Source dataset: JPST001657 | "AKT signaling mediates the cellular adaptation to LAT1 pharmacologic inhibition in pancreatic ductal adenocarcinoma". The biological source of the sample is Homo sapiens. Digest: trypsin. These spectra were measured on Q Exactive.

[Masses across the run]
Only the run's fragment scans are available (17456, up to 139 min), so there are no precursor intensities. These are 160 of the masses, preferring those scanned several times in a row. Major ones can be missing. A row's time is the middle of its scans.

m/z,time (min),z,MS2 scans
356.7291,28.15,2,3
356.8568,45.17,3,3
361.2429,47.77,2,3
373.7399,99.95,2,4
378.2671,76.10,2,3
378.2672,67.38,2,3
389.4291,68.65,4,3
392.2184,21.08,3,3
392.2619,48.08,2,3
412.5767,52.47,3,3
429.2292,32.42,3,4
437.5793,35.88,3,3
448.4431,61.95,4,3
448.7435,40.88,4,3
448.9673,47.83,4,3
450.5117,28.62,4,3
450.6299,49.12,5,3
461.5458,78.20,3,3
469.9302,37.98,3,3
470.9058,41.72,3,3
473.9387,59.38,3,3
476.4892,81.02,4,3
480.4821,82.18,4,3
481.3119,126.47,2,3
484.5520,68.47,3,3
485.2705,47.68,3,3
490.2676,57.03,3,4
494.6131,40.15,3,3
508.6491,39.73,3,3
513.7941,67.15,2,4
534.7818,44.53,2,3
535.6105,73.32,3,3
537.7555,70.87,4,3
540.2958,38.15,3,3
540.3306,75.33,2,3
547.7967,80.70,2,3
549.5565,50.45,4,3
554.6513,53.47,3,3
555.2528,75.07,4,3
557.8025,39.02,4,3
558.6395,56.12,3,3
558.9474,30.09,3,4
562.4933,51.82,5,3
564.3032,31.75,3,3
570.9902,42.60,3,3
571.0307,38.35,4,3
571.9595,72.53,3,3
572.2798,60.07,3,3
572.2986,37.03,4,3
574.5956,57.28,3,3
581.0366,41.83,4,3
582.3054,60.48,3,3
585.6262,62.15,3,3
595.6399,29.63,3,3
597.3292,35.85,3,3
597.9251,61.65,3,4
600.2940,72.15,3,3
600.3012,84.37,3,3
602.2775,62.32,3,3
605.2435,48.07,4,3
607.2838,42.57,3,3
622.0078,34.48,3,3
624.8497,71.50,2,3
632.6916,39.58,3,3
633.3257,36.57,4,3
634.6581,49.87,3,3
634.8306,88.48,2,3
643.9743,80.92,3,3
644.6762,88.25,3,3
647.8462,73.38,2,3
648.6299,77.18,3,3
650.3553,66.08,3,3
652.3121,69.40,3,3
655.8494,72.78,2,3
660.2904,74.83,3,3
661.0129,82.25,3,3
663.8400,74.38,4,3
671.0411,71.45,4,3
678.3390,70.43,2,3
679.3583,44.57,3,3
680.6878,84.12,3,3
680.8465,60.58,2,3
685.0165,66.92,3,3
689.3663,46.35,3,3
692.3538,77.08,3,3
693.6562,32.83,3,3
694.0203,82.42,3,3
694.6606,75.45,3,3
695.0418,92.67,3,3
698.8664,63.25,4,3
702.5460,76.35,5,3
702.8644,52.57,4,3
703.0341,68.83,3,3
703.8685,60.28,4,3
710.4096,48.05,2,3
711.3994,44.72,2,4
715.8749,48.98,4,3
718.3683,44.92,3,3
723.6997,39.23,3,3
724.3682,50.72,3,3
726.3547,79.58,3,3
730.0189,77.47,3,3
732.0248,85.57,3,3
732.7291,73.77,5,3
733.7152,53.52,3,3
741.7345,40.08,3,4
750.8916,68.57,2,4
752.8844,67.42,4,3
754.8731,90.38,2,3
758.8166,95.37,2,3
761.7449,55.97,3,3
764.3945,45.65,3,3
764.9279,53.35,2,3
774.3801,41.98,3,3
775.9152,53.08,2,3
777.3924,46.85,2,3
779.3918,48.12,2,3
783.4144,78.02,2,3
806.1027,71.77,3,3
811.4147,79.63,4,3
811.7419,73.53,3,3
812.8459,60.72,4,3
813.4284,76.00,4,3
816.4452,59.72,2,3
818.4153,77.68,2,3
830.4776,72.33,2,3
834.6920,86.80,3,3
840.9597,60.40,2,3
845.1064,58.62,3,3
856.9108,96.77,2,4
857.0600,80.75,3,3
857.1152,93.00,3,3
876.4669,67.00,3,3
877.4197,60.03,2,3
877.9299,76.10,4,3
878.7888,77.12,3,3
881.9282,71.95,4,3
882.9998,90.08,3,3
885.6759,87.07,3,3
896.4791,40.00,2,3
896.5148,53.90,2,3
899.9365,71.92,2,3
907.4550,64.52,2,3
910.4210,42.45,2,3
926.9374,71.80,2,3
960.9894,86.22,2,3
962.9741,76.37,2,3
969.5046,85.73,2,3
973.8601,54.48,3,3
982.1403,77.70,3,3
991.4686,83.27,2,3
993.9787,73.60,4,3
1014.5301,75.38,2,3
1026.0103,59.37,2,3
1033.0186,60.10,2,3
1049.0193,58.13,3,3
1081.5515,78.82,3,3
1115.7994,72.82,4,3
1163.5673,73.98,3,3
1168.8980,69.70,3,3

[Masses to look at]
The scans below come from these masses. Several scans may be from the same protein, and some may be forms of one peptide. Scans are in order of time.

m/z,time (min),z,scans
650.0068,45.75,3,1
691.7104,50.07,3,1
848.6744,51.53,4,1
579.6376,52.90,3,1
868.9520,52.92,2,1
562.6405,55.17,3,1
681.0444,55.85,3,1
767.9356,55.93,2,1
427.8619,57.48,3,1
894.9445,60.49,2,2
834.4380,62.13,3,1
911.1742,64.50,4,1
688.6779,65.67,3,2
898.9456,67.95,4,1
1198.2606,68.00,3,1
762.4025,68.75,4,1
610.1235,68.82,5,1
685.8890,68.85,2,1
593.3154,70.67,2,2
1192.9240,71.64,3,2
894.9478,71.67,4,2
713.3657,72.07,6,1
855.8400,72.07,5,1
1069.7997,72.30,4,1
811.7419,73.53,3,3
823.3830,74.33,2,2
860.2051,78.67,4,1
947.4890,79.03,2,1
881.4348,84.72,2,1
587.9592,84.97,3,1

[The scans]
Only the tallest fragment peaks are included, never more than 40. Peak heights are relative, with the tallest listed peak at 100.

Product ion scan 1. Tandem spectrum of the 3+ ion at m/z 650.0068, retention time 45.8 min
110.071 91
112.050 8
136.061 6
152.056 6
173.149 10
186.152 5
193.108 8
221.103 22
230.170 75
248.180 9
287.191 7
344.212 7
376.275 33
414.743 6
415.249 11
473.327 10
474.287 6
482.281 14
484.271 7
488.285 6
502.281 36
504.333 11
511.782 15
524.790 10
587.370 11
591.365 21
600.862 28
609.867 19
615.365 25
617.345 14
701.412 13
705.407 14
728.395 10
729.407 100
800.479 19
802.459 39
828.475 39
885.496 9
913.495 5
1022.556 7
Candidate peptides:
#1 [+229.1629]-GQSINVHT[+79.9663]PNSQK[+229.1629] (near certain)
What each peak is: [(110.071, "imm. H"), (230.170, "whole tag"), (287.191, "b1+"), (376.275, "y1+"), (415.249, "b2+"), (474.287, "a3+"), (484.271, "b3-H2O+"), (502.281, "b3+"), (504.333, "y2+"), (511.782, "y7-H3PO4++"), (524.790, "b8-H3PO4++"), (587.370, "a4+"), (591.365, "y3+"), (615.365, "b4+"), (617.345, "prec-H3PO4+++"), (701.412, "a5+"), (705.407, "y4+"), (729.407, "b5+"), (800.479, "a6+"), (802.459, "y5+"), (828.475, "b6+"), (885.496, "y6-H3PO4+"), (1022.556, "y7-H3PO4+")]

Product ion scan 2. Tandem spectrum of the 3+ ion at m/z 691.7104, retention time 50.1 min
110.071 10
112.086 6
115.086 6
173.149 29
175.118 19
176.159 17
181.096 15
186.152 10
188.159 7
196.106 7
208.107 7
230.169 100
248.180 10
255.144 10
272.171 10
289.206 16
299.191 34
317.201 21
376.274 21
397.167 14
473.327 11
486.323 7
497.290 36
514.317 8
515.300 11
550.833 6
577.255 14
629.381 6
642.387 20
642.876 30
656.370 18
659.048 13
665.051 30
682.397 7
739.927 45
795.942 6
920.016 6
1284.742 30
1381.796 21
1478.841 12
Candidate peptides:
#1 [+229.1629]-S[+79.9663]PTPPPSSK[+229.1629]PSSIPR (very likely)
#2 [+229.1629]-SPT[+79.9663]PPPSSK[+229.1629]PSSIPR (long shot)
Too few site-determining ions to place the modification firmly.
What each peak is under the best match: [(112.086, "imm. R-NH3"), (175.118, "y1+"), (230.169, "whole tag"), (255.144, "y2-NH3+"), (272.171, "y2+"), (397.167, "b1+"), (497.290, "b3-H3PO4+"), (550.833, "y8++"), (577.255, "b3-H2O+"), (629.381, "PSSK[+229.1629] internal"), (642.876, "y10++"), (656.370, "y6+"), (659.048, "prec-H3PO4+++"), (682.397, "y11-H2O++"), (739.927, "y12++"), (795.942, "b12-H3PO4++"), (1284.742, "y10+"), (1381.796, "y11+"), (1478.841, "y12+")]

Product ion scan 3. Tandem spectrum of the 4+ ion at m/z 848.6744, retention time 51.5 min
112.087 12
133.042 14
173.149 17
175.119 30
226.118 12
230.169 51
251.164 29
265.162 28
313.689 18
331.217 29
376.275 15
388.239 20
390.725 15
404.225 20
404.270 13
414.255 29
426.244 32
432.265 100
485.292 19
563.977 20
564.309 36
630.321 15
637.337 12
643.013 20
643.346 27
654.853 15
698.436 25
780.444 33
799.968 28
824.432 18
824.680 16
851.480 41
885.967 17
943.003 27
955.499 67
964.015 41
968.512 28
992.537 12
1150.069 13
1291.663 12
Candidate peptides:
#1 [+229.1629]-TTPPPGAQC[+57.0215]EVPAS[+79.9663]PQRPSRPGALPEQTR (very likely)
What each peak is: [(112.087, "imm. R-NH3"), (133.042, "imm. C(cam)"), (175.119, "y1+"), (226.118, "PQ internal"), (230.169, "whole tag"), (331.217, "b1+"), (404.225, "y3+"), (404.270, "a2+"), (414.255, "b2-H2O+"), (432.265, "b2+"), (563.977, "y15+++"), (564.309, "y15+++ 13C"), (630.321, "y5+"), (654.853, "y12++"), (780.444, "b6+"), (851.480, "b7+"), (964.015, "y18-H3PO4++"), (968.512, "y9+"), (1291.663, "y12-NH3+")]

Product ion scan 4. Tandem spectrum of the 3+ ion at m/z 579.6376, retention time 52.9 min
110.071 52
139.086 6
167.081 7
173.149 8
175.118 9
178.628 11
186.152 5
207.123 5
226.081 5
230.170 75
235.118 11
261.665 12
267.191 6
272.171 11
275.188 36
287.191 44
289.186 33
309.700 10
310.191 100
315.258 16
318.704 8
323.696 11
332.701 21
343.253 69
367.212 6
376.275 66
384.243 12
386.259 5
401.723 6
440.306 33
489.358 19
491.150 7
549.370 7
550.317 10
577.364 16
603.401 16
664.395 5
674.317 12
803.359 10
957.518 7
Candidate peptides:
#1 [+229.1629]-LPHSS[+79.9663]SSENIK[+229.1629] (likely)
#2 [+229.1629]-LPHSSS[+79.9663]SENIK[+229.1629] (long shot)
#3 [+229.1629]-LPHSSSS[+79.9663]ENIK[+229.1629] (long shot)
Too few site-determining ions to place the modification firmly.
What each peak is under the best match: [(110.071, "imm. H"), (207.123, "PH-CO internal"), (230.170, "whole tag"), (235.118, "PH internal"), (289.186, "b3++"), (315.258, "a1+"), (323.696, "b4-H2O++"), (332.701, "b4++"), (343.253, "b1+"), (367.212, "b5-H3PO4++"), (376.275, "y1+"), (401.723, "y5-NH3++"), (440.306, "b2+"), (489.358, "y2+"), (549.370, "a3+"), (577.364, "b3+"), (603.401, "y3+"), (664.395, "b4+")]

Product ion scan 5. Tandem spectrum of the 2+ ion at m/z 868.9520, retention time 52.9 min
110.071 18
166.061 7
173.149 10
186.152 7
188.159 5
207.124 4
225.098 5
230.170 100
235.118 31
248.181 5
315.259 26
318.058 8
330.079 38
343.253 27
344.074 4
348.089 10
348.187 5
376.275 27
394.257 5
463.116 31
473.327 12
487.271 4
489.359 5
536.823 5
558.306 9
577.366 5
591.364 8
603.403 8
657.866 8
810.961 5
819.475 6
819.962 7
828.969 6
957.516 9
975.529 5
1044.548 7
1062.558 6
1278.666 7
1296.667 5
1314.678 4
Candidate peptides:
#1 [+229.1629]-LPHSSS[+79.9663]SENIK[+229.1629] (toss-up)
#2 [+229.1629]-LPHSS[+79.9663]SSENIK[+229.1629] (long shot)
#3 [+229.1629]-LPHS[+79.9663]SSSENIK[+229.1629] (long shot)
Too few site-determining ions to place the modification firmly.
What each peak is under the best match: [(110.071, "imm. H"), (230.170, "whole tag"), (315.259, "a1+"), (343.253, "b1+"), (376.275, "y1+"), (489.359, "y2+"), (577.366, "b3+"), (603.403, "y3+"), (819.475, "y5+"), (819.962, "prec-H3PO4++"), (975.529, "y7-H3PO4+"), (1062.558, "y8-H3PO4+"), (1296.667, "y10-H3PO4+")]

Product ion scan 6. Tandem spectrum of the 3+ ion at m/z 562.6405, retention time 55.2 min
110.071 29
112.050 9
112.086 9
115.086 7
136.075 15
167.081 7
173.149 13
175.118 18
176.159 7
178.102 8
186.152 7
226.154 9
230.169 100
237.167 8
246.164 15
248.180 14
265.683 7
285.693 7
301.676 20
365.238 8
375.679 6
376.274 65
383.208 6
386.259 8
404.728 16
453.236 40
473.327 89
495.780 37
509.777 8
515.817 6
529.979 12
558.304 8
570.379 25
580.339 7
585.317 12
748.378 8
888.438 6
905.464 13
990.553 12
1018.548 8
Candidate peptides:
#1 [+229.1629]-TRDYAS[+79.9663]LPPK[+229.1629] (near certain)
What each peak is: [(112.086, "imm. R-NH3"), (136.075, "imm. Y"), (230.169, "whole tag"), (237.167, "y2++"), (285.693, "y3++"), (301.676, "b3++"), (376.274, "y1+"), (383.208, "b4++"), (453.236, "b6-H3PO4++"), (473.327, "y2+"), (509.777, "b7-H3PO4++"), (529.979, "prec-H3PO4+++"), (558.304, "b8-H3PO4++"), (570.379, "y3+"), (585.317, "b3-NH3+"), (748.378, "b4-NH3+"), (905.464, "b6-H3PO4+"), (1018.548, "b7-H3PO4+")]

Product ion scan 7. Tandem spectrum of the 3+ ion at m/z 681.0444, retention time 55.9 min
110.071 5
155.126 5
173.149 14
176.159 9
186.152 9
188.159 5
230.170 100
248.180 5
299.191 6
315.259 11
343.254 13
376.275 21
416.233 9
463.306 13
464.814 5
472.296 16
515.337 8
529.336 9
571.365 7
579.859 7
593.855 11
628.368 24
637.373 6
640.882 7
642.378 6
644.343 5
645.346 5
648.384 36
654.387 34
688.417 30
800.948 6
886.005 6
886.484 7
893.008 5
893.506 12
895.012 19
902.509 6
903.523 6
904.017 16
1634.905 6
Candidate peptides:
#1 [+229.1629]-IEVK[+229.1629]EES[+79.9663]PQSK[+229.1629] (near certain)
What each peak is: [(230.170, "whole tag"), (315.259, "a1+"), (343.254, "b1+"), (376.275, "y1+"), (463.306, "y2+"), (464.814, "b4++"), (472.296, "b2+"), (529.336, "b5++"), (571.365, "b3+"), (593.855, "b6++"), (628.368, "b7-H3PO4++"), (648.384, "prec-H3PO4+++"), (688.417, "y4+"), (800.948, "y10-H3PO4++"), (886.484, "y6-H3PO4+")]

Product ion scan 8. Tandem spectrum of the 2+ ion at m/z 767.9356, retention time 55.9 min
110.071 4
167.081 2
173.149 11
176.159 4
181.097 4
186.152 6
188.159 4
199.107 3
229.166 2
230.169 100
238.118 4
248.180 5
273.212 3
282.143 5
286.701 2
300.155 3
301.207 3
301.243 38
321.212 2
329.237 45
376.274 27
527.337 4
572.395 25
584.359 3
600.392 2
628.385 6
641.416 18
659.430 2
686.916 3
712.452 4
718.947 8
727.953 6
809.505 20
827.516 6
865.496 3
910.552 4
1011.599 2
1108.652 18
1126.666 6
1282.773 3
Candidate peptides:
#1 [+229.1629]-VPTTPAS[+79.9663]PVK[+229.1629] (near certain)
What each peak is: [(181.097, "PT-H2O internal"), (199.107, "PT internal"), (230.169, "whole tag"), (282.143, "PTT-H2O internal"), (300.155, "PTT internal"), (301.243, "a1+"), (329.237, "b1+"), (376.274, "y1+"), (527.337, "b3+"), (572.395, "y3+"), (600.392, "a4+"), (628.385, "b4+"), (641.416, "y4-H3PO4+"), (712.452, "y5-H3PO4+"), (718.947, "prec-H3PO4++"), (809.505, "y6-H3PO4+"), (865.496, "b7-H3PO4+"), (910.552, "y7-H3PO4+"), (1011.599, "y8-H3PO4+"), (1108.652, "y9-H3PO4+")]

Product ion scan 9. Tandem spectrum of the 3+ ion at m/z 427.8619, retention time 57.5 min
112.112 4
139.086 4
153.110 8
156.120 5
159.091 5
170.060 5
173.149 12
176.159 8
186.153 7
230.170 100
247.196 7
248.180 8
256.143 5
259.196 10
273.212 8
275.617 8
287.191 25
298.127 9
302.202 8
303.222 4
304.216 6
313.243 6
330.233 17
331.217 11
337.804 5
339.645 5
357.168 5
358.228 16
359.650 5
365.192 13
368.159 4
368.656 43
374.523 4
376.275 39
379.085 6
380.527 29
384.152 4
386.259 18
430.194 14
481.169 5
Candidate peptides: unidentified

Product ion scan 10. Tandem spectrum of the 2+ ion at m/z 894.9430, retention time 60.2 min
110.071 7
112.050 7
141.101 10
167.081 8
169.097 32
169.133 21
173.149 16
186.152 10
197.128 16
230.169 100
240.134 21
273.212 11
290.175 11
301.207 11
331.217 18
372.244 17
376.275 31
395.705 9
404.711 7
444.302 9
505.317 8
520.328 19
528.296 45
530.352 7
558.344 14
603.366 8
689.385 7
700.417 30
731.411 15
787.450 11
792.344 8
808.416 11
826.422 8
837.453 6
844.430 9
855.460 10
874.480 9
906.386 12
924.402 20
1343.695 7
Candidate peptides:
#1 [+229.1629]-TLNMTTS[+79.9663]PEEK[+229.1629] (likely)
#2 [+229.1629]-TLNMT[+79.9663]TSPEEK[+229.1629] (long shot)
#3 [+229.1629]-TLNMTT[+79.9663]SPEEK[+229.1629] (long shot)
Too few site-determining ions to place the modification firmly.
What each peak is under the best match: [(230.169, "whole tag"), (331.217, "b1+"), (376.275, "y1+"), (444.302, "b2+"), (505.317, "y2+"), (530.352, "a3+"), (558.344, "b3+"), (689.385, "b4+"), (731.411, "y4+")]

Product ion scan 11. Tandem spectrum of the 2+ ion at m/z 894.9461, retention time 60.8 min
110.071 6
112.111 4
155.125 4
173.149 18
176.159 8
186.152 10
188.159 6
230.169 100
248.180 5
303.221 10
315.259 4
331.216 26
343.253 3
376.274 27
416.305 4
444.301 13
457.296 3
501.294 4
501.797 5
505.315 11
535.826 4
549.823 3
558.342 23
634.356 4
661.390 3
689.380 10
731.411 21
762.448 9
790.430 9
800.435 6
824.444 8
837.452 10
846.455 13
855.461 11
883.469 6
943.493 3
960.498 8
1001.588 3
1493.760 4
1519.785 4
Candidate peptides:
#1 [+229.1629]-TLNMTTS[+79.9663]PEEK[+229.1629] (very likely)
What each peak is: [(230.169, "whole tag"), (303.221, "a1+"), (331.216, "b1+"), (376.274, "y1+"), (416.305, "a2+"), (444.301, "b2+"), (505.315, "y2+"), (558.342, "b3+"), (634.356, "y3+"), (661.390, "a4+"), (689.380, "b4+"), (731.411, "y4+"), (790.430, "b5+"), (800.435, "y5-H3PO4+"), (960.498, "b7-H3PO4+")]

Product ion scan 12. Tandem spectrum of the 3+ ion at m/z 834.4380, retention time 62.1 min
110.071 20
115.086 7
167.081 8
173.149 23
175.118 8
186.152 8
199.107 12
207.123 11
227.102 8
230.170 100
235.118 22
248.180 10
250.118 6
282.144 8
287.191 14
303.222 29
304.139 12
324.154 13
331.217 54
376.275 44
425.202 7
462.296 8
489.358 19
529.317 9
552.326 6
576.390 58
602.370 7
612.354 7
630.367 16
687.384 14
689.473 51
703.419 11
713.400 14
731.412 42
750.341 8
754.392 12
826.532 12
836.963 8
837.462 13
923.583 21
Candidate peptides:
#1 [+229.1629]-TPTTTPPETQQS[+79.9663]PHLSLK[+229.1629] (very likely)
#2 [+229.1629]-TPTTTPPET[+79.9663]QQSPHLSLK[+229.1629] (long shot)
Too few site-determining ions to place the modification firmly.
What each peak is under the best match: [(110.071, "imm. H"), (199.107, "PT internal"), (207.123, "PH-CO internal"), (227.102, "PE internal"), (230.170, "whole tag"), (235.118, "PH internal"), (303.222, "a1+"), (324.154, "PPE internal"), (331.217, "b1+"), (376.275, "y1+"), (425.202, "TPPE internal"), (462.296, "y6++"), (489.358, "y2+"), (529.317, "b3+"), (576.390, "y3+"), (602.370, "a4+"), (612.354, "b4-H2O+"), (630.367, "b4+"), (689.473, "y4+"), (703.419, "a5+"), (713.400, "b5-H2O+"), (731.412, "b5+"), (826.532, "y5+"), (836.963, "y13-H3PO4++"), (837.462, "y13-H3PO4++ 13C"), (923.583, "y6+")]

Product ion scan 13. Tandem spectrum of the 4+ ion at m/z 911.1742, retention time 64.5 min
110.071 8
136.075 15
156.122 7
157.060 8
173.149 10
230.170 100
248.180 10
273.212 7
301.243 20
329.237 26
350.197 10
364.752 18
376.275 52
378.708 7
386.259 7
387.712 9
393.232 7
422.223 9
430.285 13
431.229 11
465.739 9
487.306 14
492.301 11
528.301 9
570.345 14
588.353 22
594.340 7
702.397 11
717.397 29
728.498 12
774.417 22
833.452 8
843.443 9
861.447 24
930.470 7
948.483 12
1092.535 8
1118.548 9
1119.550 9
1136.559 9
Candidate peptides:
#1 [+229.1629]-SLDQTSPC[+57.0215]PLVLVRIEEMERDLDMY[+79.9663]S[+79.9663]R (toss-up)
What each peak is: [(136.075, "imm. Y"), (230.170, "whole tag"), (430.285, "b2+"), (774.417, "b5+"), (833.452, "a6+"), (843.443, "b6-H2O+"), (861.447, "b6+"), (1118.548, "b8+"), (1119.550, "b8+ 13C")]

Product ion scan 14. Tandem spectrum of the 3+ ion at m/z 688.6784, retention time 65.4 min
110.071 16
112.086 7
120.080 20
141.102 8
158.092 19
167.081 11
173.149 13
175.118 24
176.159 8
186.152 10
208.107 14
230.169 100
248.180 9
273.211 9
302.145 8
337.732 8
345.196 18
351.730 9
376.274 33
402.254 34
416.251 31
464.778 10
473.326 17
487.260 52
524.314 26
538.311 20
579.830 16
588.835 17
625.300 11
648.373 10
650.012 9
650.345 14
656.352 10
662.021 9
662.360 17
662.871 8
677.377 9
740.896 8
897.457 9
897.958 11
Candidate peptides:
#1 [+229.1629]-DK[+229.1629]EPFTFSS[+79.9663]PASGR (likely)
#2 [+229.1629]-DK[+229.1629]EPFTFS[+79.9663]SPASGR (long shot)
#3 [+229.1629]-DK[+229.1629]EPFT[+79.9663]FSSPASGR (long shot)
Too few site-determining ions to place the modification firmly.
What each peak is under the best match: [(112.086, "imm. R-NH3"), (120.080, "imm. F"), (158.092, "y1-NH3+"), (175.118, "y1+"), (230.169, "whole tag"), (302.145, "y3-NH3+"), (345.196, "b1+"), (351.730, "b2++"), (416.251, "b3++"), (464.778, "b4++"), (487.260, "y5+"), (538.311, "b5++"), (579.830, "b6-H2O++"), (588.835, "b6++")]

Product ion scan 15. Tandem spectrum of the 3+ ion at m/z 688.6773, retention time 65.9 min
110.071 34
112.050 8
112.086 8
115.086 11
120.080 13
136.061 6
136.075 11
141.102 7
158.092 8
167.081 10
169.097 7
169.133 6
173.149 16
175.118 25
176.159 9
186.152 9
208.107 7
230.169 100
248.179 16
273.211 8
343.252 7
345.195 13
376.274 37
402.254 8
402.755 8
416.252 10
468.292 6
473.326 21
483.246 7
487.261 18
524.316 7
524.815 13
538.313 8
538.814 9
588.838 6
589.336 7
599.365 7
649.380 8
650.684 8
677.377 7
Candidate peptides:
#1 [+229.1629]-DK[+229.1629]EPFTFSS[+79.9663]PASGR (likely)
#2 [+229.1629]-DK[+229.1629]EPFTFS[+79.9663]SPASGR (long shot)
Too few site-determining ions to place the modification firmly.
What each peak is under the best match: [(112.086, "imm. R-NH3"), (120.080, "imm. F"), (158.092, "y1-NH3+"), (175.118, "y1+"), (230.169, "whole tag"), (345.195, "b1+"), (416.252, "b3++"), (487.261, "y5+"), (538.313, "b5++"), (538.814, "b5++ 13C"), (588.838, "b6++"), (589.336, "b6++ 13C")]

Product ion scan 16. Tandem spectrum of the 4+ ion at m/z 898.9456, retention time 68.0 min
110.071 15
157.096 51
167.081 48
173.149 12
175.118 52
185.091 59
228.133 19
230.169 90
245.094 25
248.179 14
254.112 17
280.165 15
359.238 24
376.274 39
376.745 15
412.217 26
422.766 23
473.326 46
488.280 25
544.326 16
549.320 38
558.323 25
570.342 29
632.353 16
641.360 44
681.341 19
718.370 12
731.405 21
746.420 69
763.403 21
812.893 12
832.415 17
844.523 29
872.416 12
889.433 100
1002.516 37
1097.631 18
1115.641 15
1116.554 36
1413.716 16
Candidate peptides:
#1 [+229.1629]-QEK[+229.1629]PSSPS[+79.9663]PM[+15.9949]PSSTPSPSLNLGNTEEAIR (likely)
#2 [+229.1629]-QEK[+229.1629]PSS[+79.9663]PSPM[+15.9949]PSSTPSPSLNLGNTEEAIR (long shot)
Too few site-determining ions to place the modification firmly.
What each peak is under the best match: [(157.096, "PS-CO internal"), (167.081, "PS-H2O internal"), (175.118, "y1+"), (185.091, "PS internal"), (228.133, "LN internal"), (230.169, "whole tag"), (245.094, "PM[+15.9949] internal"), (359.238, "y3+"), (412.217, "PSLN internal"), (422.766, "b3++"), (488.280, "y4+"), (549.320, "b6-H2O++"), (558.323, "b6++"), (641.360, "b8-H3PO4++"), (681.341, "b8-H2O++"), (718.370, "y6+"), (763.403, "b10-H3PO4++"), (832.415, "y7+"), (844.523, "b3+"), (889.433, "y8+"), (1002.516, "y9+"), (1097.631, "b6-H2O+"), (1115.641, "b6+"), (1116.554, "y10+"), (1413.716, "y13+")]

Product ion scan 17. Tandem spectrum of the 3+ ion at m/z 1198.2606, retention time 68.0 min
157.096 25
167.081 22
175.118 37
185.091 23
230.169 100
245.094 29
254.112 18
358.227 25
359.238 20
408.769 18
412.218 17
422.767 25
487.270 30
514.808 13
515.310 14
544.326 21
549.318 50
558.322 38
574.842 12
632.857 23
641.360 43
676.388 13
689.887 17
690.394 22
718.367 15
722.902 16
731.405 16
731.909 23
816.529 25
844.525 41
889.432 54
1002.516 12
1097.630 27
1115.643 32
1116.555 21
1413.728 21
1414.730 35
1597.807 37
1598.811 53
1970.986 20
Candidate peptides:
#1 [+229.1629]-QEK[+229.1629]PSSPS[+79.9663]PM[+15.9949]PSSTPSPSLNLGNTEEAIR (very likely)
What each peak is: [(157.096, "PS-CO internal"), (167.081, "PS-H2O internal"), (175.118, "y1+"), (185.091, "PS internal"), (230.169, "whole tag"), (245.094, "PM[+15.9949] internal"), (358.227, "b1+"), (359.238, "y3+"), (412.218, "PSLN internal"), (422.767, "b3++"), (487.270, "b2+"), (514.808, "b5++"), (515.310, "b5++ 13C"), (549.318, "b6-H2O++"), (558.322, "b6++"), (641.360, "b8-H3PO4++"), (689.887, "b9-H3PO4++"), (690.394, "b9-H3PO4++ 13C"), (718.367, "y6+"), (816.529, "a3+"), (844.525, "b3+"), (889.432, "y8+"), (1002.516, "y9+"), (1097.630, "b6-H2O+"), (1115.643, "b6+"), (1116.555, "y10+"), (1413.728, "y13+"), (1414.730, "y13+ 13C"), (1597.807, "y15+"), (1598.811, "y15+ 13C")]

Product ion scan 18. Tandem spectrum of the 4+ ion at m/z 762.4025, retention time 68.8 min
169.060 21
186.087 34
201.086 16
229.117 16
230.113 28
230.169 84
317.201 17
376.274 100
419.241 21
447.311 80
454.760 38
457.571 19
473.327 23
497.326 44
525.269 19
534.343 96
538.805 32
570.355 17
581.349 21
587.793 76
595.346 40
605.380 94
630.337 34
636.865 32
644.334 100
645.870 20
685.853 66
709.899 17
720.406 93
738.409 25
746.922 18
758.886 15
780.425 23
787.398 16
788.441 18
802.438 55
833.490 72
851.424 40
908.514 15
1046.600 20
Candidate peptides:
#1 [+229.1629]-SPRPTS[+79.9663]APAITQGQVAEGGVLDASAK[+229.1629] (likely)
#2 [+229.1629]-SPRPT[+79.9663]SAPAITQGQVAEGGVLDASAK[+229.1629] (long shot)
Too few site-determining ions to place the modification firmly.
What each peak is under the best match: [(186.087, "QG internal"), (201.086, "AE internal"), (229.117, "LD internal"), (230.113, "TQ internal"), (230.169, "whole tag"), (317.201, "b1+"), (376.274, "y1+"), (419.241, "b6-H3PO4++"), (447.311, "y2+"), (454.760, "b7-H3PO4++"), (534.343, "y3+"), (538.805, "b9-H3PO4++"), (570.355, "b3+"), (587.793, "b9++"), (595.346, "b10-H3PO4++"), (605.380, "y4+"), (644.334, "b10++"), (645.870, "b11-H3PO4++"), (685.853, "b11-H2O++"), (709.899, "b12-H3PO4++"), (720.406, "y5+"), (738.409, "b13-H3PO4++"), (758.886, "b12++"), (787.398, "b13++"), (802.438, "b14-H3PO4++"), (833.490, "y6+"), (851.424, "b14++"), (908.514, "b7-H3PO4+"), (1046.600, "y9+")]

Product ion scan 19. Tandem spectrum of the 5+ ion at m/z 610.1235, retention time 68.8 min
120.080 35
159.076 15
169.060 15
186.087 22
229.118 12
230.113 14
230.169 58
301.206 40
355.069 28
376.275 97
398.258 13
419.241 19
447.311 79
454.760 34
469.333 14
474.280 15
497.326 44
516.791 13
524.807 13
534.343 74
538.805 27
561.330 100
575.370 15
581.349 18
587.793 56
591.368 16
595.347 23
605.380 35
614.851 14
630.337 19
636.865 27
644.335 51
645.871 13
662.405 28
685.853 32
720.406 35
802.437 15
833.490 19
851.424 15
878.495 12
Candidate peptides:
#1 [+229.1629]-S[+79.9663]PRPTSAPAITQGQVAEGGVLDASAK[+229.1629] (toss-up)
#2 [+229.1629]-SPRPTS[+79.9663]APAITQGQVAEGGVLDASAK[+229.1629] (long shot)
#3 [+229.1629]-SPRPT[+79.9663]SAPAITQGQVAEGGVLDASAK[+229.1629] (long shot)
Too few site-determining ions to place the modification firmly.
What each peak is under the best match: [(159.076, "SA internal"), (186.087, "QG internal"), (229.118, "LD internal"), (230.113, "TQ internal"), (230.169, "whole tag"), (376.275, "y1+"), (419.241, "b6-H3PO4++"), (447.311, "y2+"), (454.760, "b7-H3PO4++"), (534.343, "y3+"), (538.805, "b9-H3PO4++"), (587.793, "b9++"), (595.347, "b10-H3PO4++"), (605.380, "y4+"), (644.335, "b10++"), (645.871, "b11-H3PO4++"), (685.853, "b11-H2O++"), (720.406, "y5+"), (802.437, "b14-H3PO4++"), (833.490, "y6+"), (851.424, "b14++")]

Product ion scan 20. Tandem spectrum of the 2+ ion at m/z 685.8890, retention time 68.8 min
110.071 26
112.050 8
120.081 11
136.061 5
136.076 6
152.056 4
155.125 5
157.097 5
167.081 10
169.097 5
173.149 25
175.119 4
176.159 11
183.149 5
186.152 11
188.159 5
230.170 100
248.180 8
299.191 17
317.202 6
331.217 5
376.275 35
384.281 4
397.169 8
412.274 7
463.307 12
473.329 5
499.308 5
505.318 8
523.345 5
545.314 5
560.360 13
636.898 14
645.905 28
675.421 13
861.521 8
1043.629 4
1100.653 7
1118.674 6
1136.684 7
Candidate peptides:
#1 [+229.1629]-S[+79.9663]LSVGLEK[+229.1629] (near certain)
What each peak is: [(230.170, "whole tag"), (376.275, "y1+"), (397.169, "b1+"), (412.274, "b2-H3PO4+"), (499.308, "b3-H3PO4+"), (505.318, "y2+"), (636.898, "prec-H3PO4++"), (675.421, "y4+"), (861.521, "y6+")]

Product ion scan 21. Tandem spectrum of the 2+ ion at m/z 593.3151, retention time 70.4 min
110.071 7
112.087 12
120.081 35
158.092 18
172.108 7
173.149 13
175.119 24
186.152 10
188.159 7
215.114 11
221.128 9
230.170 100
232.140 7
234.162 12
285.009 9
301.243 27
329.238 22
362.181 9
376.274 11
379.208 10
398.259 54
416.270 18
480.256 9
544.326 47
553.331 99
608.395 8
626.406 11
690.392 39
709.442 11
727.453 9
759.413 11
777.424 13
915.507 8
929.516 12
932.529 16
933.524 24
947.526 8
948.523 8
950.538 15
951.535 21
Candidate peptides:
#1 [+229.1629]-VS[+79.9663]PLTFGR (near certain)
What each peak is: [(112.087, "imm. R-NH3"), (120.081, "imm. F"), (158.092, "y1-NH3+"), (175.119, "y1+"), (215.114, "y2-NH3+"), (230.170, "whole tag"), (232.140, "y2+"), (301.243, "a1+"), (329.238, "b1+"), (362.181, "y3-NH3+"), (379.208, "y3+"), (398.259, "b2-H3PO4+"), (480.256, "y4+"), (544.326, "prec-H3PO4++"), (608.395, "b4-H3PO4+"), (690.392, "y6+"), (709.442, "b5-H3PO4+"), (759.413, "y7-H3PO4+")]

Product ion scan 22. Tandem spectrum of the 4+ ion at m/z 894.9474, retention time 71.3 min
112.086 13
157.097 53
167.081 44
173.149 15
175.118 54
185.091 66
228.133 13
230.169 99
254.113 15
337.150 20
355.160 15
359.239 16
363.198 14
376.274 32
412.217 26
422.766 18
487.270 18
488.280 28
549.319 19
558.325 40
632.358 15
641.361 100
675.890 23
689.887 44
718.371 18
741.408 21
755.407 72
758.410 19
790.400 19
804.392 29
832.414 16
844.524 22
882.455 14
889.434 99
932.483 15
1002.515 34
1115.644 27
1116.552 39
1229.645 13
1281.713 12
Against scan 17, this peptide measures about 16.00 Da lighter. Shared peaks include that scan's b6+, b6++, y1+, y3+, y6+, y8+, y9+ and y10+.
Candidate peptides:
#1 [+229.1629]-QEK[+229.1629]PSSPS[+79.9663]PMPSSTPSPSLNLGNTEEAIR (very likely)
#2 [+229.1629]-QEK[+229.1629]PSS[+79.9663]PSPMPSSTPSPSLNLGNTEEAIR (long shot)
Too few site-determining ions to place the modification firmly.
What each peak is under the best match: [(112.086, "imm. R-NH3"), (157.097, "PS-CO internal"), (167.081, "PS-H2O internal"), (175.118, "y1+"), (185.091, "PS internal"), (228.133, "LN internal"), (230.169, "whole tag"), (359.239, "y3+"), (412.217, "PSLN internal"), (422.766, "b3++"), (487.270, "b2+"), (488.280, "y4+"), (549.319, "b6-H2O++"), (558.325, "b6++"), (641.361, "b8-H3PO4++"), (689.887, "b9-H3PO4++"), (718.371, "y6+"), (755.407, "b10-H3PO4++"), (790.400, "y15-H2O++"), (804.392, "b10++"), (832.414, "y7+"), (844.524, "b3+"), (889.434, "y8+"), (1002.515, "y9+"), (1115.644, "b6+"), (1116.552, "y10+"), (1229.645, "y11+"), (1281.713, "b8-H3PO4+")]

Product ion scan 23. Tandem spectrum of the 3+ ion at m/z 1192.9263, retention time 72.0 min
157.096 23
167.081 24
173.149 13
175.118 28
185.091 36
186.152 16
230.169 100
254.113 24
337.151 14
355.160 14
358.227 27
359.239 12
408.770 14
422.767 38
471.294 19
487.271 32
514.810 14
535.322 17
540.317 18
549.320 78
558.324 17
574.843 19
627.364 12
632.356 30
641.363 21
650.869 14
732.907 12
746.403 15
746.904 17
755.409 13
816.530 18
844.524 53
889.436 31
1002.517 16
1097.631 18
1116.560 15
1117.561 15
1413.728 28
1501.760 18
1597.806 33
The same neutral mass as scan 22, at another charge. A modification may sit on another residue here, which would move the fragments between the two sites. The peaks in common include scan 22's b2+, b3+, b3++, y1+, y3+, y8+, y9+ and y10+.
Candidate peptides:
#1 [+229.1629]-QEK[+229.1629]PSS[+79.9663]PSPMPSSTPSPSLNLGNTEEAIR (likely)
#2 [+229.1629]-QEK[+229.1629]PSSPS[+79.9663]PMPSSTPSPSLNLGNTEEAIR (long shot)
Too few site-determining ions to place the modification firmly.
What each peak is under the best match: [(157.096, "PS-CO internal"), (167.081, "PS-H2O internal"), (175.118, "y1+"), (185.091, "PS internal"), (230.169, "whole tag"), (358.227, "b1+"), (359.239, "y3+"), (422.767, "b3++"), (471.294, "b4++"), (487.271, "b2+"), (514.810, "b5++"), (549.320, "b6-H3PO4++"), (641.363, "b8-H3PO4++"), (755.409, "b10-H3PO4++"), (816.530, "a3+"), (844.524, "b3+"), (889.436, "y8+"), (1002.517, "y9+"), (1097.631, "b6-H3PO4+"), (1116.560, "y10+"), (1117.561, "y10+ 13C"), (1413.728, "y13+"), (1597.806, "y15+")]

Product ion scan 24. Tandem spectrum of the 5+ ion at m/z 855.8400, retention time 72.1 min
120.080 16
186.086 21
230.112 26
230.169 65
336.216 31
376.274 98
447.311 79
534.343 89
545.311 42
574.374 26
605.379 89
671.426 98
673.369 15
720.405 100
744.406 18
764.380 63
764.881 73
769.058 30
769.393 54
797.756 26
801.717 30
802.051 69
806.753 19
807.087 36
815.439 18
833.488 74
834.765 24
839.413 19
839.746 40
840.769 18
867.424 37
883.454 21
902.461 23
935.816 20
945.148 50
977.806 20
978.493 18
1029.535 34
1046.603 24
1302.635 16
Candidate peptides:
#1 [+229.1629]-SLDGAAAVDSADRS[+79.9663]PRPTSAPAITQGQVAEGGVLDASAK[+229.1629] (likely)
#2 [+229.1629]-SLDGAAAVDSADRSPRPTS[+79.9663]APAITQGQVAEGGVLDASAK[+229.1629] (long shot)
Too few site-determining ions to place the modification firmly.
What each peak is under the best match: [(186.086, "QG internal"), (230.112, "TQ internal"), (230.169, "whole tag"), (376.274, "y1+"), (447.311, "y2+"), (534.343, "y3+"), (545.311, "b3+"), (605.379, "y4+"), (673.369, "b5+"), (720.405, "y5+"), (744.406, "b6+"), (764.380, "b14-H3PO4++"), (764.881, "b14-H3PO4++ 13C"), (801.717, "b22+++"), (802.051, "b22+++ 13C"), (815.439, "b7+"), (833.488, "y6+"), (839.413, "b23+++"), (839.746, "b23+++ 13C"), (1029.535, "b9+"), (1046.603, "y9+"), (1302.635, "b12+")]

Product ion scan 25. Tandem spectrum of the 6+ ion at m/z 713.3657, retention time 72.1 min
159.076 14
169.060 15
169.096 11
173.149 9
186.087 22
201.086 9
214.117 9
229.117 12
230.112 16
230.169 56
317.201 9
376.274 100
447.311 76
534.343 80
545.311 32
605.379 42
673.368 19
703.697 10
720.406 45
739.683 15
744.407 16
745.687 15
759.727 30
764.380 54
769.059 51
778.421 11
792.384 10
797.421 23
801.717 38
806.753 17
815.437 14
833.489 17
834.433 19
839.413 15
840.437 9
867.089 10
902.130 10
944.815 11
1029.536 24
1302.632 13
Candidate peptides:
#1 [+229.1629]-SLDGAAAVDSADRS[+79.9663]PRPTSAPAITQGQVAEGGVLDASAK[+229.1629] (likely)
#2 [+229.1629]-SLDGAAAVDSADRSPRPTS[+79.9663]APAITQGQVAEGGVLDASAK[+229.1629] (long shot)
Too few site-determining ions to place the modification firmly.
What each peak is under the best match: [(159.076, "SA internal"), (169.096, "AP internal"), (186.087, "QG internal"), (201.086, "AE internal"), (214.117, "AAA internal"), (229.117, "LD internal"), (230.112, "TQ internal"), (230.169, "whole tag"), (317.201, "b1+"), (376.274, "y1+"), (447.311, "y2+"), (534.343, "y3+"), (545.311, "b3+"), (605.379, "y4+"), (673.368, "b5+"), (720.406, "y5+"), (744.407, "b6+"), (745.687, "b20+++"), (764.380, "b14-H3PO4++"), (801.717, "b22+++"), (815.437, "b7+"), (833.489, "y6+"), (839.413, "b23+++"), (1029.536, "b9+"), (1302.632, "b12+")]

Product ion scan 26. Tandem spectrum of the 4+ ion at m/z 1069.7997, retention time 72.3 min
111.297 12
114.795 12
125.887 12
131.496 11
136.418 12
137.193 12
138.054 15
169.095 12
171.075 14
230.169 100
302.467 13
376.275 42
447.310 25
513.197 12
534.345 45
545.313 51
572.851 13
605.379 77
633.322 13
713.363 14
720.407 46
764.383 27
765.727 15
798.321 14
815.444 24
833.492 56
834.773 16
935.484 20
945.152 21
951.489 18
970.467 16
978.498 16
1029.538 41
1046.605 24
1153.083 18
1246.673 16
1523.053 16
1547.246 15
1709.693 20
Candidate peptides:
#1 [+229.1629]-SLDGAAAVDSADRS[+79.9663]PRPTSAPAITQGQVAEGGVLDASAK[+229.1629] selected as M+1 (likely)
#2 [+229.1629]-SLDGAAAVDSADRSPRPTS[+79.9663]APAITQGQVAEGGVLDASAK[+229.1629] selected as M+1 (long shot)
#3 [+229.1629]-SLDGAAAVDS[+79.9663]ADRSPRPTSAPAITQGQVAEGGVLDASAK[+229.1629] selected as M+1 (long shot)
Too few site-determining ions to place the modification firmly.
What each peak is under the best match: [(169.095, "AP internal"), (230.169, "whole tag"), (376.275, "y1+"), (447.310, "y2+"), (534.345, "y3+"), (545.313, "b3+"), (605.379, "y4+"), (720.407, "y5+"), (764.383, "b14-H3PO4++"), (815.444, "b7+"), (833.492, "y6+"), (1029.538, "b9+"), (1046.605, "y9+"), (1153.083, "b22-H3PO4++"), (1246.673, "y11+")]

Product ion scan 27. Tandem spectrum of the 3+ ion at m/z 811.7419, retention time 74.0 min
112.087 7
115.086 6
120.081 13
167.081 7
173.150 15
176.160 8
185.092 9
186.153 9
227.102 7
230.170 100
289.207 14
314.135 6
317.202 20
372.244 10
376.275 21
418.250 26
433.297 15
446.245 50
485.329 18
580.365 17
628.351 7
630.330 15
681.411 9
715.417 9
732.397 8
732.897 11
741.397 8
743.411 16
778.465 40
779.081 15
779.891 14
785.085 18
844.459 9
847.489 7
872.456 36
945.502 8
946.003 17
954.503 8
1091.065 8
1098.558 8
Candidate peptides:
#1 [+229.1629]-SEPSLEPESFRS[+79.9663]PTFGK[+229.1629] (very likely)
What each peak is: [(112.087, "imm. R-NH3"), (120.081, "imm. F"), (167.081, "PS-H2O internal"), (185.092, "PS internal"), (227.102, "EP internal"), (230.170, "whole tag"), (289.207, "a1+"), (314.135, "EPS internal"), (317.202, "b1+"), (376.275, "y1+"), (418.250, "a2+"), (433.297, "y2+"), (446.245, "b2+"), (580.365, "y3+"), (630.330, "b4+"), (681.411, "y4+"), (715.417, "a5+"), (732.397, "y11-H3PO4++"), (732.897, "y11-H3PO4++ 13C"), (743.411, "b5+"), (778.465, "y5+"), (779.081, "prec-H3PO4+++"), (844.459, "a6+"), (847.489, "y6-H3PO4+"), (872.456, "b6+"), (945.502, "y15-H3PO4++"), (946.003, "y15-H3PO4++ 13C"), (1098.558, "b8+")]

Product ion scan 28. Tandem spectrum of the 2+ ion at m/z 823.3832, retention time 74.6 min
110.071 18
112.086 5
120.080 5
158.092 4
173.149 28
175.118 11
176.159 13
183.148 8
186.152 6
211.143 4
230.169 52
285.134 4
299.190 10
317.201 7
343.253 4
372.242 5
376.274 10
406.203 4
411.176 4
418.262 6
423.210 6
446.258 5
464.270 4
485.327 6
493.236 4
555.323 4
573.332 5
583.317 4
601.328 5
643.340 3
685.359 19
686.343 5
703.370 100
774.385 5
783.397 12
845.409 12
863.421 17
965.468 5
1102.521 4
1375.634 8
Candidate peptides:
#1 [+229.1629]-S[+79.9663]FHFDPLSSGSR (near certain)
What each peak is: [(110.071, "imm. H"), (112.086, "imm. R-NH3"), (120.080, "imm. F"), (158.092, "y1-NH3+"), (175.118, "y1+"), (183.148, "PL-CO internal"), (211.143, "PL internal"), (230.169, "whole tag"), (285.134, "FH internal"), (406.203, "y4+"), (446.258, "b2-H3PO4+"), (493.236, "y5+"), (583.317, "b3-H3PO4+"), (685.359, "y7-H2O+"), (686.343, "y7-NH3+"), (703.370, "y7+"), (774.385, "prec-H3PO4++"), (845.409, "b5-H3PO4+"), (965.468, "y9+"), (1102.521, "y10+")]

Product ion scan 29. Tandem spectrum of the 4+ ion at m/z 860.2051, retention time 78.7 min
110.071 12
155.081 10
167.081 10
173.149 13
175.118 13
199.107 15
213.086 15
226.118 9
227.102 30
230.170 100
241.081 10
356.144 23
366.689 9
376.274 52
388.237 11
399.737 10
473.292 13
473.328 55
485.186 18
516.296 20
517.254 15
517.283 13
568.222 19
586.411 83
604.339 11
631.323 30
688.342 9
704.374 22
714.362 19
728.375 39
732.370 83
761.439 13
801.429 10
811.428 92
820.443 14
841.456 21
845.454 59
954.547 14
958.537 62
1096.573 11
Candidate peptides:
#1 [+229.1629]-SAENTILPEEETVVQNTS[+79.9663]AGK[+229.1629]DPLK[+229.1629] (long shot)
#2 [+229.1629]-SAENTILPEEET[+79.9663]VVQNTSAGK[+229.1629]DPLK[+229.1629] (long shot)
#3 [+229.1629]-SAENTILPEEETVVQNT[+79.9663]SAGK[+229.1629]DPLK[+229.1629] (long shot)
Too few site-determining ions to place the modification firmly.
What each peak is under the best match: [(230.170, "whole tag"), (356.144, "PEE internal"), (376.274, "y1+"), (388.237, "b2+"), (485.186, "PEEE internal"), (517.283, "b3+"), (586.411, "y3+"), (631.323, "b4+"), (704.374, "a5+"), (714.362, "b5-H2O+"), (732.370, "b5+"), (845.454, "b6+"), (958.537, "b7+")]

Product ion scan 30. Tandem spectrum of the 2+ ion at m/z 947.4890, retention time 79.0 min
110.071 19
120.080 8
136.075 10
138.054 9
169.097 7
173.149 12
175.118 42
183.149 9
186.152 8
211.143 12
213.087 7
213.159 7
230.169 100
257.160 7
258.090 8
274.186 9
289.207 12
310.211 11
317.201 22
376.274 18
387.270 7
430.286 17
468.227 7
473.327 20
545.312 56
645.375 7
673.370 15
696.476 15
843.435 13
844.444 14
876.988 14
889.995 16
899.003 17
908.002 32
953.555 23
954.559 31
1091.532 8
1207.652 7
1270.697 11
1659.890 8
Candidate peptides:
#1 [+229.1629]-SLDQTS[+79.9663]PC[+57.0215]PLVLVR (very likely)
#2 [+229.1629]-SLDQT[+79.9663]SPC[+57.0215]PLVLVR (long shot)
Too few site-determining ions to place the modification firmly.
What each peak is under the best match: [(175.118, "y1+"), (230.169, "whole tag"), (257.160, "y2-NH3+"), (274.186, "y2+"), (289.207, "a1+"), (310.211, "PLV internal"), (317.201, "b1+"), (387.270, "y3+"), (430.286, "b2+"), (468.227, "PC[+57.0215]PL internal"), (545.312, "b3+"), (645.375, "a4+"), (673.370, "b4+"), (696.476, "y6+"), (843.435, "b6-H3PO4+"), (953.555, "y8+")]

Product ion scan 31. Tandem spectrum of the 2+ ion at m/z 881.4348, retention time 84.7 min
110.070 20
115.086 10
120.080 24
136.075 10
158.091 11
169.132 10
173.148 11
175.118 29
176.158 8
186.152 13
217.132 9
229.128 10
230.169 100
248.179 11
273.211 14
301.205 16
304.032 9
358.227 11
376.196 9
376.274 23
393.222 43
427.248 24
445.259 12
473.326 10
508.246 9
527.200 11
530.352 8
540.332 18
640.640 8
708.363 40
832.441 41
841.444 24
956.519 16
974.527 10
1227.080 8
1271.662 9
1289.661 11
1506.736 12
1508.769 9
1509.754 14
Candidate peptides:
#1 [+229.1629]-AGSIS[+79.9663]TLDSLDFAR (toss-up)
#2 [+229.1629]-AGS[+79.9663]ISTLDSLDFAR (long shot)
#3 [+229.1629]-AGSIST[+79.9663]LDSLDFAR (long shot)
Too few site-determining ions to place the modification firmly.
What each peak is under the best match: [(120.080, "imm. F"), (158.091, "y1-NH3+"), (175.118, "y1+"), (229.128, "y2-NH3+"), (230.169, "whole tag"), (273.211, "a1+"), (301.205, "b1+"), (358.227, "b2+"), (376.196, "y3-NH3+"), (393.222, "y3+"), (427.248, "b3-H2O+"), (445.259, "b3+"), (508.246, "y4+"), (540.332, "b4-H2O+"), (708.363, "y6+"), (832.441, "prec-H3PO4++"), (956.519, "b8-H3PO4+"), (1271.662, "b11-H3PO4+")]

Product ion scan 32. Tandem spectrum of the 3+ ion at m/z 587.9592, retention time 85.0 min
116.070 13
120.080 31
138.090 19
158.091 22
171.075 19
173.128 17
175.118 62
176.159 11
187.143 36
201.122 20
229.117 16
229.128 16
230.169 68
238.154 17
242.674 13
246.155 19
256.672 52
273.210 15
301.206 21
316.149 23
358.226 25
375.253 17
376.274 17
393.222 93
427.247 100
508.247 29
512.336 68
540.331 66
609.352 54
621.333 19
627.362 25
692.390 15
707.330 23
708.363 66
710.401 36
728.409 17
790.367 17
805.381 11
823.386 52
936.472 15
Candidate peptides:
#1 [+229.1629]-AGS[+79.9663]ISTLDSLDFAR (near certain)
What each peak is: [(120.080, "imm. F"), (158.091, "y1-NH3+"), (173.128, "IS-CO internal"), (175.118, "y1+"), (201.122, "IS internal"), (229.117, "LD internal"), (229.128, "y2-NH3+"), (230.169, "whole tag"), (246.155, "y2+"), (273.210, "a1+"), (301.206, "b1+"), (316.149, "LDS internal"), (358.226, "b2+"), (393.222, "y3+"), (427.247, "b3-H3PO4+"), (508.247, "y4+"), (540.331, "b4-H3PO4+"), (621.333, "y5+"), (627.362, "b5-H3PO4+"), (707.330, "b5-H2O+"), (708.363, "y6+"), (728.409, "b6-H3PO4+"), (805.381, "y7-H2O+"), (823.386, "y7+"), (936.472, "y8+")]

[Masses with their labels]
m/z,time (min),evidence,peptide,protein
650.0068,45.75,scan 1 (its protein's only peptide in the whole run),[+229.1629]-GQSINVHT[+79.9663]PNSQK[+229.1629],VRK2 (rests on one peptide)
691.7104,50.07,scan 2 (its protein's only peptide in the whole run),[+229.1629]-S[+79.9663]PTPPPSSK[+229.1629]PSSIPR (site uncertain),SUPT20H (rests on one peptide)
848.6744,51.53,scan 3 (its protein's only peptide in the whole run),[+229.1629]-TTPPPGAQC[+57.0215]EVPAS[+79.9663]PQRPSRPGALPEQTR,PAIP1 (rests on one peptide)
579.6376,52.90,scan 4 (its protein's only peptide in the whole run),[+229.1629]-LPHSS[+79.9663]SSENIK[+229.1629] (site uncertain),SSH2 (rests on one peptide)
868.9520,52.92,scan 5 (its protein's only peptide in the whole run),[+229.1629]-LPHSSS[+79.9663]SENIK[+229.1629] (site uncertain),SSH2 (rests on one peptide)
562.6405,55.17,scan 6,[+229.1629]-TRDYAS[+79.9663]LPPK[+229.1629],DNMBP
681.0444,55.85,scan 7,[+229.1629]-IEVK[+229.1629]EES[+79.9663]PQSK[+229.1629],EPB41
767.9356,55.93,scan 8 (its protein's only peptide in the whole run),[+229.1629]-VPTTPAS[+79.9663]PVK[+229.1629],JADE1 (rests on one peptide)
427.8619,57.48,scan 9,unassigned,-
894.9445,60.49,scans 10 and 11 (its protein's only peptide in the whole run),[+229.1629]-TLNMTTS[+79.9663]PEEK[+229.1629],GMPS (rests on one peptide)
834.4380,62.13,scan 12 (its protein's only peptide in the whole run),[+229.1629]-TPTTTPPETQQS[+79.9663]PHLSLK[+229.1629] (site uncertain),SGO1 (rests on one peptide)
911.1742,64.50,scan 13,[+229.1629]-SLDQTSPC[+57.0215]PLVLVRIEEMERDLDMY[+79.9663]S[+79.9663]R (uncertain),"DNMBP, if the peptide is right"
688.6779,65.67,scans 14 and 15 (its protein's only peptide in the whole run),[+229.1629]-DK[+229.1629]EPFTFSS[+79.9663]PASGR (site uncertain),TAF2 (rests on one peptide)
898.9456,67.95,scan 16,[+229.1629]-QEK[+229.1629]PSSPS[+79.9663]PM[+15.9949]PSSTPSPSLNLGNTEEAIR (uncertain),"CAVIN2, if the peptide is right"
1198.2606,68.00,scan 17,[+229.1629]-QEK[+229.1629]PSSPS[+79.9663]PM[+15.9949]PSSTPSPSLNLGNTEEAIR,CAVIN2
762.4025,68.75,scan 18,[+229.1629]-SPRPTS[+79.9663]APAITQGQVAEGGVLDASAK[+229.1629] (site uncertain),EPB41
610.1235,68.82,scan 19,[+229.1629]-S[+79.9663]PRPTSAPAITQGQVAEGGVLDASAK[+229.1629] (site uncertain),EPB41
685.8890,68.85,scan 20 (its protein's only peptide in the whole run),[+229.1629]-S[+79.9663]LSVGLEK[+229.1629],CNTROB (rests on one peptide)
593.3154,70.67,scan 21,[+229.1629]-VS[+79.9663]PLTFGR,CAVIN2
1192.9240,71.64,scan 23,[+229.1629]-QEK[+229.1629]PSS[+79.9663]PSPMPSSTPSPSLNLGNTEEAIR (site uncertain),CAVIN2
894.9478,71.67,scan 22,[+229.1629]-QEK[+229.1629]PSSPS[+79.9663]PMPSSTPSPSLNLGNTEEAIR (site uncertain),CAVIN2
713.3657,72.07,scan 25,[+229.1629]-SLDGAAAVDSADRS[+79.9663]PRPTSAPAITQGQVAEGGVLDASAK[+229.1629] (uncertain),"EPB41, if the peptide is right"
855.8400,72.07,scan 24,[+229.1629]-SLDGAAAVDSADRS[+79.9663]PRPTSAPAITQGQVAEGGVLDASAK[+229.1629] (uncertain),"EPB41, if the peptide is right"
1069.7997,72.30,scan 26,[+229.1629]-SLDGAAAVDSADRS[+79.9663]PRPTSAPAITQGQVAEGGVLDASAK[+229.1629] selected as M+1 (site uncertain),EPB41
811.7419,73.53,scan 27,[+229.1629]-SEPSLEPESFRS[+79.9663]PTFGK[+229.1629],ZDHHC5
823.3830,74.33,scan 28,[+229.1629]-S[+79.9663]FHFDPLSSGSR,ZDHHC5
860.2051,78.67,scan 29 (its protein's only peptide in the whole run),[+229.1629]-SAENTILPEEETVVQNTS[+79.9663]AGK[+229.1629]DPLK[+229.1629] (site uncertain),KIF14 (rests on one peptide)
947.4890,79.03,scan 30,[+229.1629]-SLDQTS[+79.9663]PC[+57.0215]PLVLVR (site uncertain),DNMBP
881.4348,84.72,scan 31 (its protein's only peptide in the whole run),[+229.1629]-AGSIS[+79.9663]TLDSLDFAR (site uncertain),RELCH (rests on one peptide)
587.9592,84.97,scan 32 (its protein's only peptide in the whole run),[+229.1629]-AGS[+79.9663]ISTLDSLDFAR,RELCH (rests on one peptide)

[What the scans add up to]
- Scans 6 and 30: 2 peptides of Dynamin-binding protein (DNMBP, Q6XZF7). These scans cover residues 453-462 and 684-697 of its 1577 residues. Scan 13 may belong here too.
- Scans 7, 18, 19 and 26: 3 peptides of Protein 4.1 (EPB41, P11171). These scans cover residues 182-192 and 542-580 of its 864 residues. Scans 24 and 25 may belong here too.
- Scans 17, 21, 22 and 23: 2 peptides of Caveolae-associated protein 2 (CAVIN2, O95810). These scans cover residues 20-48 and 292-299 of its 425 residues. Scan 16 may belong here too.
- Scans 27 and 28: 2 peptides of Palmitoyltransferase ZDHHC5 (ZDHHC5, Q9C0B5). These scans cover residues 398-426 of its 715 residues.